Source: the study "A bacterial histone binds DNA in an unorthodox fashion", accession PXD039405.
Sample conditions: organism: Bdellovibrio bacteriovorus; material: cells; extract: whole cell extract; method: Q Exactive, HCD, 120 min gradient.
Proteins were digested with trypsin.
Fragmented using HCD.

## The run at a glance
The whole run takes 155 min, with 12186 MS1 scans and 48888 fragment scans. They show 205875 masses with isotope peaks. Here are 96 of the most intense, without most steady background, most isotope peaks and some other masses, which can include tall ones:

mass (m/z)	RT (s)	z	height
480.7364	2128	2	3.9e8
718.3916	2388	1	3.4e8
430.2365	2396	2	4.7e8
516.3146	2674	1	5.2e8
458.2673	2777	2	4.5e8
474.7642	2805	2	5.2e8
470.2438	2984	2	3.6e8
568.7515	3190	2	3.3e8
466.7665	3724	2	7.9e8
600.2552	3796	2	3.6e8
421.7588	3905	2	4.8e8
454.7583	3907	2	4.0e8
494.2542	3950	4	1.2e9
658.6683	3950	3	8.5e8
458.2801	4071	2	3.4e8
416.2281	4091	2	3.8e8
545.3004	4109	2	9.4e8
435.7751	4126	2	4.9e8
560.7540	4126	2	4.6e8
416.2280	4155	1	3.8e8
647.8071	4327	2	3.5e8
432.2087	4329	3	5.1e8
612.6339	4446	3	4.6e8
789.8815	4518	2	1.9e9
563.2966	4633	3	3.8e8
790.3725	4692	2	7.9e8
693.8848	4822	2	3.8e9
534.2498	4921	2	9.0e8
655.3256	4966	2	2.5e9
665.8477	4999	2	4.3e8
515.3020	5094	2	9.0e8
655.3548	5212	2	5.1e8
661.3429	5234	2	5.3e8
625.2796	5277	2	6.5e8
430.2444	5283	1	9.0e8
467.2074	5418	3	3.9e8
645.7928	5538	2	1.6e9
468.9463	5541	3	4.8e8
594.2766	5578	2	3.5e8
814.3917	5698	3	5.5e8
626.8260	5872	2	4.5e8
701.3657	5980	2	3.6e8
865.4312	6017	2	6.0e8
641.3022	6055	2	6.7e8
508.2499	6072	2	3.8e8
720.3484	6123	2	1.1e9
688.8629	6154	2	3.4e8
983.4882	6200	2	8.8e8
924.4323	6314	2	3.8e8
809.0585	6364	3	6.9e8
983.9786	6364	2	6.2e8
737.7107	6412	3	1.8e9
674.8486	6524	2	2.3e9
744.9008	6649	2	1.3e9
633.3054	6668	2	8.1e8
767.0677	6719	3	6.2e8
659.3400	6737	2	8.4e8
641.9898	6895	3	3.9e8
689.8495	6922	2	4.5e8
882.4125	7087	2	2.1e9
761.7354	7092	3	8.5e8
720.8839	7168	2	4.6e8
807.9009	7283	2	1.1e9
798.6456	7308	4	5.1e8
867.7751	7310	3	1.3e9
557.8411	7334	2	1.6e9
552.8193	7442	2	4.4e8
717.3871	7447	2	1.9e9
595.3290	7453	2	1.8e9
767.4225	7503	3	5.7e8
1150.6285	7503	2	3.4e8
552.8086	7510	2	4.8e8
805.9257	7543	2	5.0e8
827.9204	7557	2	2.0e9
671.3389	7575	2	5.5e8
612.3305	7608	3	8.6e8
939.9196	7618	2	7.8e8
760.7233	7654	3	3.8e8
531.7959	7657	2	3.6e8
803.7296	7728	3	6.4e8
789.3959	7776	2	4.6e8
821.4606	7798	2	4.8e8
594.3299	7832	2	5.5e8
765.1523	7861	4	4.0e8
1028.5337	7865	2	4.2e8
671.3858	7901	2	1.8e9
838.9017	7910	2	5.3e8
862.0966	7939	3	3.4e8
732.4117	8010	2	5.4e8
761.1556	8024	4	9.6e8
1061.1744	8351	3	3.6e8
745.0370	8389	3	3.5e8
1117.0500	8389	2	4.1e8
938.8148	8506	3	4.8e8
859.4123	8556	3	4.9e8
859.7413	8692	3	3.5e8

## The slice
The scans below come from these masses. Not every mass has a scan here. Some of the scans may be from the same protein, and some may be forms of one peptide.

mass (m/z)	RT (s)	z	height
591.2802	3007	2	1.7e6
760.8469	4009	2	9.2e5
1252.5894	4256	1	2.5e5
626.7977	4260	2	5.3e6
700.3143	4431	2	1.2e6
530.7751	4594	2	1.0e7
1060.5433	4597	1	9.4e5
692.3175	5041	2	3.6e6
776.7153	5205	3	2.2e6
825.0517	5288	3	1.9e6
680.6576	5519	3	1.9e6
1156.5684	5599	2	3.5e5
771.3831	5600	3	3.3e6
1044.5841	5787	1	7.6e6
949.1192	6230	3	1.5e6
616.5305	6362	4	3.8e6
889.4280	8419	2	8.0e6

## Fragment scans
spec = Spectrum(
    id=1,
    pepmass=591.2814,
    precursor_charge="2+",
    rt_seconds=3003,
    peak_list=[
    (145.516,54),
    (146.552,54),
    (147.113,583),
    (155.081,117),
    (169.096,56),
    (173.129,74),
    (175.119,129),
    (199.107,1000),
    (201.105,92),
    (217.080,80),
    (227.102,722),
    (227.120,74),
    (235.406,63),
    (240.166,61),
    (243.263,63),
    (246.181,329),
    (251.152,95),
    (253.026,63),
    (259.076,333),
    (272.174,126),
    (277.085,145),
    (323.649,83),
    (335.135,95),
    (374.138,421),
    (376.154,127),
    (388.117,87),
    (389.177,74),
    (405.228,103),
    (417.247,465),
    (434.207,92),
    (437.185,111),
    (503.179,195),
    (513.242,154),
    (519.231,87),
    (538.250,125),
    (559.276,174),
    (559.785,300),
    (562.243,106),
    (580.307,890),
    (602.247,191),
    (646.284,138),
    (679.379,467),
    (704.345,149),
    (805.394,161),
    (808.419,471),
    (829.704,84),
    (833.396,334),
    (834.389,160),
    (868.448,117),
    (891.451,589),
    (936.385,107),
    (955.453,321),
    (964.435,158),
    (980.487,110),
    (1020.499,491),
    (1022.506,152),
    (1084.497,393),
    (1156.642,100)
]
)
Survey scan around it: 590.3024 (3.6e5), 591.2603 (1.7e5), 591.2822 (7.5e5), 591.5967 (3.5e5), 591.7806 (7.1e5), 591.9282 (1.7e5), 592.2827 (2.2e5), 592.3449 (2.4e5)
Fragment matches:
147.113  y1+ +K
246.181  y2+ +V
417.247  y4+ +GN
580.307  y5+ +Y
679.379  y6+ +V
808.419  y7+ +E
955.453  y8+ +M[+15.9949]
1084.497  y9+ +E
227.102  b2+ +PE
374.138  b3+ +M[+15.9949]
503.179  b4+ +E
602.247  b5+ +V
936.385  b8+ +YGN
891.451  y8-CH4SO+
1020.499  y9-CH4SO+
538.250  b5-CH4SO+
199.107  a2+
559.276  prec-CH4SO++
259.076  internal-EM[+15.9949]-H2O
277.085  internal-EM[+15.9949]
335.135  internal-YGN
376.154  internal-M[+15.9949]EV
Ranked matches:
- PEM[+15.9949]EVYGNVK [99%]
Protein: Major outer membrane protein (Bd0427, Q6MQN4)

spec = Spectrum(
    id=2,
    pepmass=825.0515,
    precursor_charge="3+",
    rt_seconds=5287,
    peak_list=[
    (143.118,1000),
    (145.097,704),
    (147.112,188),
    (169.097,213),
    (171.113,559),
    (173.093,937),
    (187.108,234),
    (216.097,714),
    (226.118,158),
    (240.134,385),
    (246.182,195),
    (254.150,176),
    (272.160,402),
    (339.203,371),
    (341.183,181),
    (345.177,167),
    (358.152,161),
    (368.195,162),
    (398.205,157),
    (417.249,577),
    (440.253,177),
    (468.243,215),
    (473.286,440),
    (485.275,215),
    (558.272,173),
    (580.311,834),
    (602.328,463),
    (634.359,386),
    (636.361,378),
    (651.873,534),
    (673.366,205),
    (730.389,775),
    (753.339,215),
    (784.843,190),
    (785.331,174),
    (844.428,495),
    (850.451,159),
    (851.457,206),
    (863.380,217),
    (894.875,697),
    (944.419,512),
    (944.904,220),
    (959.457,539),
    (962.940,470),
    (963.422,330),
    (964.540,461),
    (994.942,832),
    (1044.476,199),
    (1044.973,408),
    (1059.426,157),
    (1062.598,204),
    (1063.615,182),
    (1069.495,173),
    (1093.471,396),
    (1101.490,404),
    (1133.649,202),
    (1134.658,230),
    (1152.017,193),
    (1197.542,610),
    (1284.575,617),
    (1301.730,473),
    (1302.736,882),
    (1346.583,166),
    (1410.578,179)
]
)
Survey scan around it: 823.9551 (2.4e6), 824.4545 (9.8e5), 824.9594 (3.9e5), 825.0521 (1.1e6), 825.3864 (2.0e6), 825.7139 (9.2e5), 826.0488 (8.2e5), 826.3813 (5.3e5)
Relative to scan 1, the neutral mass is about 1291.58 Da heavier. Shared peaks include that scan's y1+, y2+, y4+ and y5+.
Fragment matches:
147.112  y1+ +K
246.182  y2+ +V
417.249  y4+ +GN
580.311  y5+ +Y
1197.542  y10+
1284.575  y11+ +S
784.843  y13++ +HM[+15.9949]
894.875  y15++ +GY
944.419  y16++ +V
994.942  y17++ +T
1044.476  y18++ +V
1101.490  y19++ +N
1152.017  y20++ +T
171.113  b2+ +GL
272.160  b3+ +T
485.275  b5+ +NV
962.940  y17-CH4SO++
1069.495  y19-CH4SO++
254.150  b3-H2O+
368.195  b4-H2O+
468.243  b5-NH3+
143.118  a2+
358.152  internal-GYH
1044.973  y18++ isotope
Ranked matches:
- GLTNVTVGYHM[+15.9949]SPEM[+31.9898]EVYGNVK [85%]
- none of these [15%]
Protein: Major outer membrane protein (Bd0427, Q6MQN4)

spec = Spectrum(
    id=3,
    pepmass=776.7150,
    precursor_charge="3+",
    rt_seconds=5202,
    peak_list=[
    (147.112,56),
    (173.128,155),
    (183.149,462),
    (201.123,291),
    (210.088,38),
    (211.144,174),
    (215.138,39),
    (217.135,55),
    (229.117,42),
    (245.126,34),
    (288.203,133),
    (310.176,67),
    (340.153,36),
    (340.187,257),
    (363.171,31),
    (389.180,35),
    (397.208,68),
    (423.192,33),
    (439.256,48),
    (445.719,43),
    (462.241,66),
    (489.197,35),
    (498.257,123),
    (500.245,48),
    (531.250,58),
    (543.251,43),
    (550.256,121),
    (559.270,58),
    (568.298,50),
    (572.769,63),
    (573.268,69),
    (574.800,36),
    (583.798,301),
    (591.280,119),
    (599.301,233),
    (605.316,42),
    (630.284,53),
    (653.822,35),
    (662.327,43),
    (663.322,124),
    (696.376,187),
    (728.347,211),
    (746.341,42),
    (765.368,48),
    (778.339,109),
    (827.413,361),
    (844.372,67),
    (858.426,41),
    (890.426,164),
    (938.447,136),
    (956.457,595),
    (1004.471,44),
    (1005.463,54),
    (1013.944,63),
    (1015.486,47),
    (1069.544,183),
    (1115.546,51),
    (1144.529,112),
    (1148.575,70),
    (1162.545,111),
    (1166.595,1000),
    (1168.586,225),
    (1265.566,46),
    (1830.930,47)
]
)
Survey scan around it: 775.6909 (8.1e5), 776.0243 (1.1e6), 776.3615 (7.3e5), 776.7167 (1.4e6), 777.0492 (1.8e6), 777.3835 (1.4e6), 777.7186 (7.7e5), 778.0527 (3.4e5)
Fragment matches:
147.112  y1+ +K
310.176  y2+ +Y
397.208  y3+ +S
498.257  y4+ +T
599.301  y5+ +T
728.347  y6+ +E
827.413  y7+ +V
956.457  y8+ +E
1069.544  y9+ +I
1166.595  y10+ +P
583.798  y10++
363.171  b3+ +M[+15.9949]SK
462.241  b4+ +V
591.280  b5+ +E
662.327  b6+ +A
389.180  b7++ +D
890.426  b8+ +L
445.719  b8++
1004.471  b9+ +N
531.250  b10++ +G
1162.545  b11+ +T
938.447  y8-H2O+
1148.575  y10-H2O+
574.800  y10-H2O++
653.822  y12-H2O++
573.268  b5-H2O+
1144.529  b11-H2O+
572.769  b11-H2O++
183.149  internal-PI-CO
201.123  internal-VE-CO
211.144  internal-PI
229.117  internal-VE
340.187  internal-PIE
439.256  internal-PIEV
568.298  internal-PIEVE
Ranked matches:
- M[+15.9949]SKVEADLNGTPIEVETTSYK [99%]
Protein: Major outer membrane protein (Bd0427, Q6MQN4)

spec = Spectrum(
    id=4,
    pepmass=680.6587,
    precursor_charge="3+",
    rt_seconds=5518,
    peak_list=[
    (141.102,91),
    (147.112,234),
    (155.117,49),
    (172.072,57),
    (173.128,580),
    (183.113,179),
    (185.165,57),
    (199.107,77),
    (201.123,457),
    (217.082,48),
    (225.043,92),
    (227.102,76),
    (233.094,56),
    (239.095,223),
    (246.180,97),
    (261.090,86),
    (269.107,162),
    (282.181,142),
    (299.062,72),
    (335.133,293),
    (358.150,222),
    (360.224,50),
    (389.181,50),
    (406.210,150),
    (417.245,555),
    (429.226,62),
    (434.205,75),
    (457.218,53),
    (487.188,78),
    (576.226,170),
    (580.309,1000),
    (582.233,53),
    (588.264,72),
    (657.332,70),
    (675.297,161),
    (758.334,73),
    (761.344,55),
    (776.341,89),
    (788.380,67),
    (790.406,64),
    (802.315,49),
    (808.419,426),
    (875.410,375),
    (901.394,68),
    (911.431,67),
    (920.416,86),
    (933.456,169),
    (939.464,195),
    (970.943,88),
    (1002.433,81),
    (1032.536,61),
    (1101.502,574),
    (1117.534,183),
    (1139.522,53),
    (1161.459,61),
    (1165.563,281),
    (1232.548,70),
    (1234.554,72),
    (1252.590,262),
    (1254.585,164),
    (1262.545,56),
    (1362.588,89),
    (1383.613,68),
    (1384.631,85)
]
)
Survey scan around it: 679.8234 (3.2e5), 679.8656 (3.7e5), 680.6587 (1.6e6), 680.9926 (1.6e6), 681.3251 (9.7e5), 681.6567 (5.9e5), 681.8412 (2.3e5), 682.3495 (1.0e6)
Relative to scan 1, this peptide measures about 858.41 Da heavier. Shared peaks include scan 1's y1+, y2+, y4+, y5+ and y7+. Moved by the same mass: that scan's b3+ to 1232.548 (b11+ here).
Fragment matches:
147.112  y1+ +K
246.180  y2+ +V
360.224  y3+ +N
417.245  y4+ +G
580.309  y5+ +Y
808.419  y7+ +EV
939.464  y8+ +M
1165.563  y10+ +PE
1252.590  y11+ +S
1383.613  y12+ +M
920.416  y16++
970.943  y17++ +T
201.123  b2+ +VT
657.332  b6+
788.380  b7+ +M
875.410  b8+ +S
1101.502  b10+ +PE
1232.548  b11+ +M
790.406  y7-H2O+
1234.554  y11-H2O+
911.431  y16-H2O++
183.113  b2-H2O+
282.181  b3-H2O+
173.128  a2+
172.072  internal-GN
199.107  internal-PE-CO
227.102  internal-PE
233.094  internal-EM-CO
261.090  internal-EM
269.107  internal-HM
335.133  internal-YGN
358.150  internal-GYH
434.205  internal-VYGN
457.218  internal-VGYH
487.188  internal-PEME
Ranked matches:
- VTVGYHMSPEMEVYGNVK [99%]
Protein: Major outer membrane protein (Bd0427, Q6MQN4)

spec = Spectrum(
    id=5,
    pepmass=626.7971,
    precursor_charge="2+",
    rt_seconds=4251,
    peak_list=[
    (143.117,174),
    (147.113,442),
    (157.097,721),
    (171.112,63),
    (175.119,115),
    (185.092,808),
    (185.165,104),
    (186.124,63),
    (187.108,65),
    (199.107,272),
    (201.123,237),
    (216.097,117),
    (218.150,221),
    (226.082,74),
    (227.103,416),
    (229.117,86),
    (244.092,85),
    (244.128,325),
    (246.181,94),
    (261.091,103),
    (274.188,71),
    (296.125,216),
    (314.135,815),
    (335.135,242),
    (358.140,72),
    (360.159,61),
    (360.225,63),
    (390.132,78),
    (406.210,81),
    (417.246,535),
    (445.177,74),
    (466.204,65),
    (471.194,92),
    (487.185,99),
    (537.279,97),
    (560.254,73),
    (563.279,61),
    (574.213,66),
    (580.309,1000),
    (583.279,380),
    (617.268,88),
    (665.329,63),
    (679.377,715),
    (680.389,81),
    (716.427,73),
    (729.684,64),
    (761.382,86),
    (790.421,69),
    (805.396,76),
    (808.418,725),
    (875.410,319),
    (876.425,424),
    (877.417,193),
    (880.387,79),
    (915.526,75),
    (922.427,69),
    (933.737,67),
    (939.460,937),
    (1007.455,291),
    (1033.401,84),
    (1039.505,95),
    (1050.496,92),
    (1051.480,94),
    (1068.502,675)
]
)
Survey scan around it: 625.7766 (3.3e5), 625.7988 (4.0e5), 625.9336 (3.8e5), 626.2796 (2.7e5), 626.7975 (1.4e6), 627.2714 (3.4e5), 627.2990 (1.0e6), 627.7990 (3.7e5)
Relative to scan 4, this peptide measures about 787.37 Da lighter. The peaks in common include scan 4's y1+, y2+, y3+, y4+, y5+, y7+ and y8+. Shifted by that mass: that scan's b10+ to 314.135 (b3+ here), b11+ to 445.177 (b4+ here).
Fragment matches:
147.113  y1+ +K
246.181  y2+ +V
360.225  y3+ +N
417.246  y4+ +G
580.309  y5+ +Y
679.377  y6+ +V
808.418  y7+ +E
939.460  y8+ +M
1068.502  y9+ +E
583.279  y10++ +P
185.092  b2+ +SP
314.135  b3+ +E
445.177  b4+ +M
574.213  b5+ +E
563.279  y5-NH3+
922.427  y8-NH3+
1050.496  y9-H2O+
1051.480  y9-NH3+
296.125  b3-H2O+
157.097  a2+
199.107  internal-PE-CO
201.123  internal-EV-CO
227.103  internal-PE
229.117  internal-EV
261.091  internal-EM
335.135  internal-YGN
358.140  internal-PEM
360.159  internal-MEV
390.132  internal-EME
487.185  internal-PEME
Ranked matches:
- SPEMEVYGNVK [99%]
Protein: Major outer membrane protein (Bd0427, Q6MQN4)

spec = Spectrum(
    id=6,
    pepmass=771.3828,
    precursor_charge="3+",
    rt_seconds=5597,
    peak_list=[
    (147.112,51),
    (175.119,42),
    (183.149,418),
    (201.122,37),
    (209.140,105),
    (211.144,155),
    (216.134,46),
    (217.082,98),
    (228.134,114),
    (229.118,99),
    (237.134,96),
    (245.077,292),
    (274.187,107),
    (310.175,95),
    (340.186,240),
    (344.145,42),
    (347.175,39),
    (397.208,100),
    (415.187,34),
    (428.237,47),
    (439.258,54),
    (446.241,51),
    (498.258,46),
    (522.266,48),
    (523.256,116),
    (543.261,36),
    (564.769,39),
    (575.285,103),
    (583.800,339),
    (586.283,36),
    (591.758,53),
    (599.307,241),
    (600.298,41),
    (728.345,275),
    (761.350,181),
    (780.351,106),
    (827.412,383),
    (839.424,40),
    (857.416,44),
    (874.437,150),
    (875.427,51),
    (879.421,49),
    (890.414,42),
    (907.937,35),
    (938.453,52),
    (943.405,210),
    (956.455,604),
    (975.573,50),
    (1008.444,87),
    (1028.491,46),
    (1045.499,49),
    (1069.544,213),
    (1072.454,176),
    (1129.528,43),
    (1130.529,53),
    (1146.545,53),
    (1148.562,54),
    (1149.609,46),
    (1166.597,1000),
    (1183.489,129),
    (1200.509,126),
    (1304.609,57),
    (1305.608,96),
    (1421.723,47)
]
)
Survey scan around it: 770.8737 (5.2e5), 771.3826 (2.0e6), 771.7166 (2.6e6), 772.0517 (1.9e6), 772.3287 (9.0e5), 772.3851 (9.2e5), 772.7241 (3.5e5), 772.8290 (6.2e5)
Relative to scan 3, this peptide measures about 16.00 Da lighter. The peaks in common include scan 3's y4+, y5+, y6+, y7+, y8+, y9+, y10+ and y10++. Shifted by that mass, divided by the ion's charge: scan 3's b3+ to 347.175, b4+ to 446.241, b5+ to 575.285, b8+ to 874.437, b10++ to 523.256.
Fragment matches:
147.112  y1+ +K
310.175  y2+ +Y
397.208  y3+ +S
498.258  y4+ +T
599.307  y5+ +T
728.345  y6+ +E
827.412  y7+ +V
956.455  y8+ +E
1069.544  y9+ +I
1166.597  y10+ +P
583.800  y10++
347.175  b3+ +MSK
446.241  b4+ +V
575.285  b5+ +E
761.350  b7+ +AD
874.437  b8+ +L
1045.499  b10+ +NG
523.256  b10++
1146.545  b11+ +T
857.416  b16++
907.937  b17++ +T
938.453  y8-H2O+
428.237  b4-H2O+
1129.528  b11-NH3+
564.769  b11-H2O++
183.149  internal-PI-CO
201.122  internal-VE-CO
211.144  internal-PI
216.134  internal-SK
228.134  internal-LN
229.118  internal-VE
340.186  internal-PIE
439.258  internal-PIEV
1130.529  b11-NH3+ isotope
Ranked matches:
- MSKVEADLNGTPIEVETTSYK [99%]
Protein: Major outer membrane protein (Bd0427, Q6MQN4)

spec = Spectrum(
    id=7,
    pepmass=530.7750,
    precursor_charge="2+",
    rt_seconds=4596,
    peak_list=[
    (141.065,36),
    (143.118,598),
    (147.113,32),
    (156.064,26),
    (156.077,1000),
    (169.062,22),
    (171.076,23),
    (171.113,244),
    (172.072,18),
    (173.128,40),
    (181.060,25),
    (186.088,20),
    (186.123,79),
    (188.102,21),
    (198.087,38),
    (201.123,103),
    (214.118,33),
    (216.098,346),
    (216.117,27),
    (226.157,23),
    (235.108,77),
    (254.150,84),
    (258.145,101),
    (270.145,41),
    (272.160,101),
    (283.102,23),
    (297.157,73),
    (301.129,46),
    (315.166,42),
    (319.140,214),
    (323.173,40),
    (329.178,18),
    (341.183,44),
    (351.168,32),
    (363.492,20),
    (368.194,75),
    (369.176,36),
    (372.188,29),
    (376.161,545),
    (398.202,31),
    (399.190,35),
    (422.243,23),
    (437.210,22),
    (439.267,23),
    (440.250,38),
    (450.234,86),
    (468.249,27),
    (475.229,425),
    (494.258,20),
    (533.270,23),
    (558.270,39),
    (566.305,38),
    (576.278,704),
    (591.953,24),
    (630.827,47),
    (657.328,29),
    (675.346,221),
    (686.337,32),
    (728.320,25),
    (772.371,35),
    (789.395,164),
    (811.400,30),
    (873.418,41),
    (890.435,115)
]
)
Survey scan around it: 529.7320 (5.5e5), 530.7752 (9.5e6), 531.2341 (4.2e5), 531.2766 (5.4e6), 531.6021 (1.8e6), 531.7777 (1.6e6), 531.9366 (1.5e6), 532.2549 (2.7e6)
Fragment matches:
156.077  y1+ +H
319.140  y2+ +Y
376.161  y3+ +G
475.229  y4+ +V
576.278  y5+ +T
675.346  y6+ +V
789.395  y7+ +N
890.435  y8+ +T
171.113  b2+ +GL
272.160  b3+ +T
301.129  y2-H2O+
558.270  y5-H2O+
873.418  y8-NH3+
437.210  y8-NH3++
254.150  b3-H2O+
368.194  b4-H2O+
369.176  b4-NH3+
468.249  b5-NH3+
143.118  a2+
173.128  internal-VT-CO
186.123  internal-NV-CO
188.102  internal-TN-CO
198.087  internal-TN-H2O
201.123  internal-VT
214.118  internal-NV
216.098  internal-TN
258.145  internal-TVG
297.157  internal-TNV-H2O
315.166  internal-TNV
Ranked matches:
- GLTNVTVGYH [99%]
Protein: Major outer membrane protein (Bd0427, Q6MQN4)

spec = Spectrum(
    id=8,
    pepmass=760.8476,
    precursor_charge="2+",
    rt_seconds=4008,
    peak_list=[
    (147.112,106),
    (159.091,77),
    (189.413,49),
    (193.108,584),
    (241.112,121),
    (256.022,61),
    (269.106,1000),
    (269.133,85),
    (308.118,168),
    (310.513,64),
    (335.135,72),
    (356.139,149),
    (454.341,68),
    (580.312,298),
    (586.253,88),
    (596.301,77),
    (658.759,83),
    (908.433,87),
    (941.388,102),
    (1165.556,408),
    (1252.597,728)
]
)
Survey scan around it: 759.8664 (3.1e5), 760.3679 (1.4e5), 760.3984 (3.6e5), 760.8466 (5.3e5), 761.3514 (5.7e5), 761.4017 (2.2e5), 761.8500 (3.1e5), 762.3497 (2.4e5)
Relative to scan 4, this peptide measures about 519.27 Da lighter. The peaks in common include scan 4's y1+, y5+, y10+ and y11+. Shifted by that mass: that scan's b7+ to 269.106 (b2+ here), b8+ to 356.139 (b3+ here).
Fragment matches:
147.112  y1+ +K
580.312  y5+
1165.556  y10+
1252.597  y11+ +S
269.106  b2+ +HM
356.139  b3+ +S
941.388  b8+
241.112  a2+
335.135  internal-YGN
586.253  internal-PEMEV
Ranked matches:
- HMSPEMEVYGNVK [85%]
- none of these [15%]
Protein: Major outer membrane protein (Bd0427, Q6MQN4)

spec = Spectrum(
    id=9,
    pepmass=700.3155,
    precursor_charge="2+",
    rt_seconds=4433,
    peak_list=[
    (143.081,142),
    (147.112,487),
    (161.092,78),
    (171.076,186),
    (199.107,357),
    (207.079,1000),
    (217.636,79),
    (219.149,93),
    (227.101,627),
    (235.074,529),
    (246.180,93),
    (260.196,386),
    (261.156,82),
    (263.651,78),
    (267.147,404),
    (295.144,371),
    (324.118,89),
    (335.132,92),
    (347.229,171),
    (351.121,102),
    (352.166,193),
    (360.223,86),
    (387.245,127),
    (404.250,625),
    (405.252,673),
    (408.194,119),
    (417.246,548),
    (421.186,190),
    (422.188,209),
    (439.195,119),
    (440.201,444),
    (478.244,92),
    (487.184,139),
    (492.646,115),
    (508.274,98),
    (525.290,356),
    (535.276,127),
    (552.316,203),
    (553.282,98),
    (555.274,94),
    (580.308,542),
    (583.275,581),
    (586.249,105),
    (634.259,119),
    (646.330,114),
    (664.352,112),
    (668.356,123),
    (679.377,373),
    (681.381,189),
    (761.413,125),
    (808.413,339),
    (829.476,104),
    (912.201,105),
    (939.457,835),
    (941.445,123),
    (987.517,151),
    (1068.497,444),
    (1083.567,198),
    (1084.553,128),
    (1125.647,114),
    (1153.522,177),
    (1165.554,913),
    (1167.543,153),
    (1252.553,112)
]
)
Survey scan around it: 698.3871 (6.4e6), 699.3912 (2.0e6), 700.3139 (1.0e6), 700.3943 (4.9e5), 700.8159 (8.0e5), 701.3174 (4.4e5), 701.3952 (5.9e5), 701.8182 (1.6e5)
Compared with scan 1, this peptide measures about 218.07 Da heavier. Shared peaks include scan 1's y1+, y2+, y4+, y5+, y6+ and y7+.
Fragment matches:
147.112  y1+ +K
246.180  y2+ +V
360.223  y3+ +N
417.246  y4+ +G
580.308  y5+ +Y
679.377  y6+ +V
808.413  y7+ +E
939.457  y8+ +M
1068.497  y9+ +E
1165.554  y10+ +P
583.275  y10++
235.074  b2+ +M[+15.9949]S
171.076  b2-CH4SO+
207.079  a2+
199.107  internal-PE-CO
227.101  internal-PE
335.132  internal-YGN
487.184  internal-PEME
586.249  internal-PEMEV
Ranked matches:
- M[+15.9949]SPEMEVYGNVK [99%]
Protein: Major outer membrane protein (Bd0427, Q6MQN4)

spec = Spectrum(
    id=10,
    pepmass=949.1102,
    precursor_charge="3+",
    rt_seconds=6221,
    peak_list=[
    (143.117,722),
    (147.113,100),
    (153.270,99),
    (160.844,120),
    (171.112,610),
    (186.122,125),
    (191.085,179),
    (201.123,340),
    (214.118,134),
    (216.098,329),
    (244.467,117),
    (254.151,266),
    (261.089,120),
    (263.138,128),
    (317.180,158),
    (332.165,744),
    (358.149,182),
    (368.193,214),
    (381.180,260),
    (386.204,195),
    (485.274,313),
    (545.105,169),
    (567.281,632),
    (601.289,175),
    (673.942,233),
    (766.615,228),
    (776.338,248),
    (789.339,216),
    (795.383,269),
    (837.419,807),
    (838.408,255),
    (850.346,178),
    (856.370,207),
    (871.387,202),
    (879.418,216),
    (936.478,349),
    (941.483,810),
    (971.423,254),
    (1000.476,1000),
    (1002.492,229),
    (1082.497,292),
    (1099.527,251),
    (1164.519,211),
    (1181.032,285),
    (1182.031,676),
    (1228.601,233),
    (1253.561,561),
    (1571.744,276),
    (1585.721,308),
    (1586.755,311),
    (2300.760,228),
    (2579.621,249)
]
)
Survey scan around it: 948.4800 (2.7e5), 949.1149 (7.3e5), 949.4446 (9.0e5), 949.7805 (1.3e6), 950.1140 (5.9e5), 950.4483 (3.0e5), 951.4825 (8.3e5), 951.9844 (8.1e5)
Fragment matches:
147.113  y1+ +K
381.180  y3+ +M[+15.9949]S
567.281  y4+ +K[+58.0055]
837.419  y7+ +GNV
1000.476  y8+ +Y
1228.601  y10+ +EV
1585.721  y13+ +PEM
1181.032  y20++
171.112  b2+ +GL
386.204  b4+ +TN
485.274  b5+ +V
317.180  y3-CH4SO+
936.478  y8-CH4SO+
254.151  b3-H2O+
368.193  b4-H2O+
143.117  a2+
358.149  internal-GYH
Ranked matches:
- GLTNVTVGYHMSPEMEVYGNVK[+58.0055]M[+15.9949]SK [40%]
- none of these [60%]
Protein: Major outer membrane protein (Bd0427, Q6MQN4), if the peptide is right

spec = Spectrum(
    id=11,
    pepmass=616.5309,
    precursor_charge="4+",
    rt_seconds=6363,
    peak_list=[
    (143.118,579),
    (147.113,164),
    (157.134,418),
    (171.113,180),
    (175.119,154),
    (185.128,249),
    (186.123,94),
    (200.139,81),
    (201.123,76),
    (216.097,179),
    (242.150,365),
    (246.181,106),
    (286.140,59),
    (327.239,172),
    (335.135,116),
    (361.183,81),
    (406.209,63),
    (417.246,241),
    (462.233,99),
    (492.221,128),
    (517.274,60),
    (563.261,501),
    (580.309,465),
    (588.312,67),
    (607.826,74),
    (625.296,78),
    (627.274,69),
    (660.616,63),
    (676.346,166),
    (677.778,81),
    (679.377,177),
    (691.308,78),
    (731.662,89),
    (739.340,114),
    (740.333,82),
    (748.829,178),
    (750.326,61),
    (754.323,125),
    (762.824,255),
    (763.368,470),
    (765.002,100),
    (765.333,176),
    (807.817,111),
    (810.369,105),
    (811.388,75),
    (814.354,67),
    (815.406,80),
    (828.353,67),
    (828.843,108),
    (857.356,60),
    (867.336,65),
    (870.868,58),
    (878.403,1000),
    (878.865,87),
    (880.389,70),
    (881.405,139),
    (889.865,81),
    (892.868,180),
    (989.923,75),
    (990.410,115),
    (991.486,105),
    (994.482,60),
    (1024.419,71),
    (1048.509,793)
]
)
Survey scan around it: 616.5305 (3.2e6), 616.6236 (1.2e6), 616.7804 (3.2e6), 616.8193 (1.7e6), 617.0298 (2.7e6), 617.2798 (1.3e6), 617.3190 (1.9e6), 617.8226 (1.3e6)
Fragment matches:
147.113  y1+ +K
246.181  y2+ +V
417.246  y4+ +GN
580.309  y5+ +Y
679.377  y6+ +V
889.865  y15++
989.923  y17++ +TV
765.002  y20+++ +TNV
171.113  b2+ +GL
762.824  b14++
828.353  b15++ +M
892.868  b16++ +E
143.118  a2+
335.135  internal-YGN
765.333  y20+++ isotope
Ranked matches:
- GLTNVTVGYHMSPEMEVYGNVK, carrying a calcium ion in place of two protons (+37.947 Da) at an undetermined site [40%]
- none of these [60%]
Protein: Major outer membrane protein (Bd0427, Q6MQN4), if the peptide is right

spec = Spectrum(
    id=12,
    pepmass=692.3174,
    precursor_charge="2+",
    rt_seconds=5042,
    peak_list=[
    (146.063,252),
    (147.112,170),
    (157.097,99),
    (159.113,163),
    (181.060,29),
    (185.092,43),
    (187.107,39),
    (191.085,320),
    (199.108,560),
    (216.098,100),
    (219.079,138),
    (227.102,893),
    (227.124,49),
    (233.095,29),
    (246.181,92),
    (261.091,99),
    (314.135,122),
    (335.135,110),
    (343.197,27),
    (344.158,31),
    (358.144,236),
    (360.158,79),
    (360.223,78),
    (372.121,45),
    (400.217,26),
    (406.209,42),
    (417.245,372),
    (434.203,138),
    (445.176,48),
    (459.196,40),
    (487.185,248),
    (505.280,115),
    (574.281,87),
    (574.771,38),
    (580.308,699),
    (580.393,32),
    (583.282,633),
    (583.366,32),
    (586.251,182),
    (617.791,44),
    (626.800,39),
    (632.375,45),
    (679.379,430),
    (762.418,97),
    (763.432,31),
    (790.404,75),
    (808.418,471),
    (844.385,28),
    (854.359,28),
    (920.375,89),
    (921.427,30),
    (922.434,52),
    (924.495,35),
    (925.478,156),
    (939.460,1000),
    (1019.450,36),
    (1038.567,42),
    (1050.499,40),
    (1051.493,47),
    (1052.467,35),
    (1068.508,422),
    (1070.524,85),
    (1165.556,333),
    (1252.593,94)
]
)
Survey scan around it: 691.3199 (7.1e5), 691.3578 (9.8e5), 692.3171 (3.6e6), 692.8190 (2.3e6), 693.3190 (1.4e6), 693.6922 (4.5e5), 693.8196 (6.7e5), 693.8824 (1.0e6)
Against scan 9, this peptide measures about 16.00 Da lighter. The peaks in common include scan 9's y4+, y5+, y6+, y7+, y8+, y9+, y10+ and y10++. Shifted by that mass: that scan's b2+ to 219.079.
Fragment matches:
147.112  y1+ +K
246.181  y2+ +V
360.223  y3+ +N
417.245  y4+ +G
580.308  y5+ +Y
679.379  y6+ +V
808.418  y7+ +E
939.460  y8+ +M
1068.508  y9+ +E
1165.556  y10+ +P
583.282  y10++
1252.593  y11+ +S
626.800  y11++
219.079  b2+ +MS
445.176  b4+ +PE
343.197  y3-NH3+
400.217  y4-NH3+
790.404  y7-H2O+
922.434  y8-NH3+
1050.499  y9-H2O+
574.281  y10-H2O++
574.771  y10-NH3++
617.791  y11-H2O++
191.085  a2+
157.097  internal-SP-CO
185.092  internal-SP
199.108  internal-PE-CO
227.102  internal-PE
233.095  internal-EM-CO
261.091  internal-EM
314.135  internal-SPE
335.135  internal-YGN
358.144  internal-PEM
360.158  internal-MEV
434.203  internal-VYGN
487.185  internal-PEME
586.251  internal-PEMEV
Ranked matches:
- MSPEMEVYGNVK [99%]
Protein: Major outer membrane protein (Bd0427, Q6MQN4)

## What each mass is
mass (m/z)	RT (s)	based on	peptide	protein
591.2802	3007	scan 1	PEM[+15.9949]EVYGNVK	Major outer membrane protein (Q6MQN4)
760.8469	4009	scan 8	HMSPEMEVYGNVK	Major outer membrane protein (Q6MQN4)
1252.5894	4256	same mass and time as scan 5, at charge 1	SPEMEVYGNVK	Major outer membrane protein (Q6MQN4)
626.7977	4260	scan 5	SPEMEVYGNVK	Major outer membrane protein (Q6MQN4)
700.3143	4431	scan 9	M[+15.9949]SPEMEVYGNVK	Major outer membrane protein (Q6MQN4)
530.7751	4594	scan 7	GLTNVTVGYH	Major outer membrane protein (Q6MQN4)
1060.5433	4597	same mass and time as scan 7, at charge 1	GLTNVTVGYH	Major outer membrane protein (Q6MQN4)
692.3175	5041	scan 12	MSPEMEVYGNVK	Major outer membrane protein (Q6MQN4)
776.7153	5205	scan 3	M[+15.9949]SKVEADLNGTPIEVETTSYK	Major outer membrane protein (Q6MQN4)
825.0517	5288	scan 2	GLTNVTVGYHM[+15.9949]SPEM[+31.9898]EVYGNVK	Major outer membrane protein (Q6MQN4)
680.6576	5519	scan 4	VTVGYHMSPEMEVYGNVK	Major outer membrane protein (Q6MQN4)
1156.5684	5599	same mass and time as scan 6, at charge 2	MSKVEADLNGTPIEVETTSYK	Major outer membrane protein (Q6MQN4)
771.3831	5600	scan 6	MSKVEADLNGTPIEVETTSYK	Major outer membrane protein (Q6MQN4)
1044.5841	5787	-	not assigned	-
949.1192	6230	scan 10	GLTNVTVGYHMSPEMEVYGNVK[+58.0055]M[+15.9949]SK (only a guess)	Major outer membrane protein (Q6MQN4), if the peptide is right
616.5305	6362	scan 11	GLTNVTVGYHMSPEMEVYGNVK with a calcium ion in place of two protons (+37.947 Da) (unlocalised) (only a guess)	Major outer membrane protein (Q6MQN4), if the peptide is right
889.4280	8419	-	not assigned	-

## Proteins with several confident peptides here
- Scans 1, 2, 3, 4, 5, 6, 7, 8, 9 and 12: 8 peptides of Major outer membrane protein (Bd0427, Q6MQN4). These scans cover residues 191-233 of its 353 residues. Scans 10 and 11 may belong here too.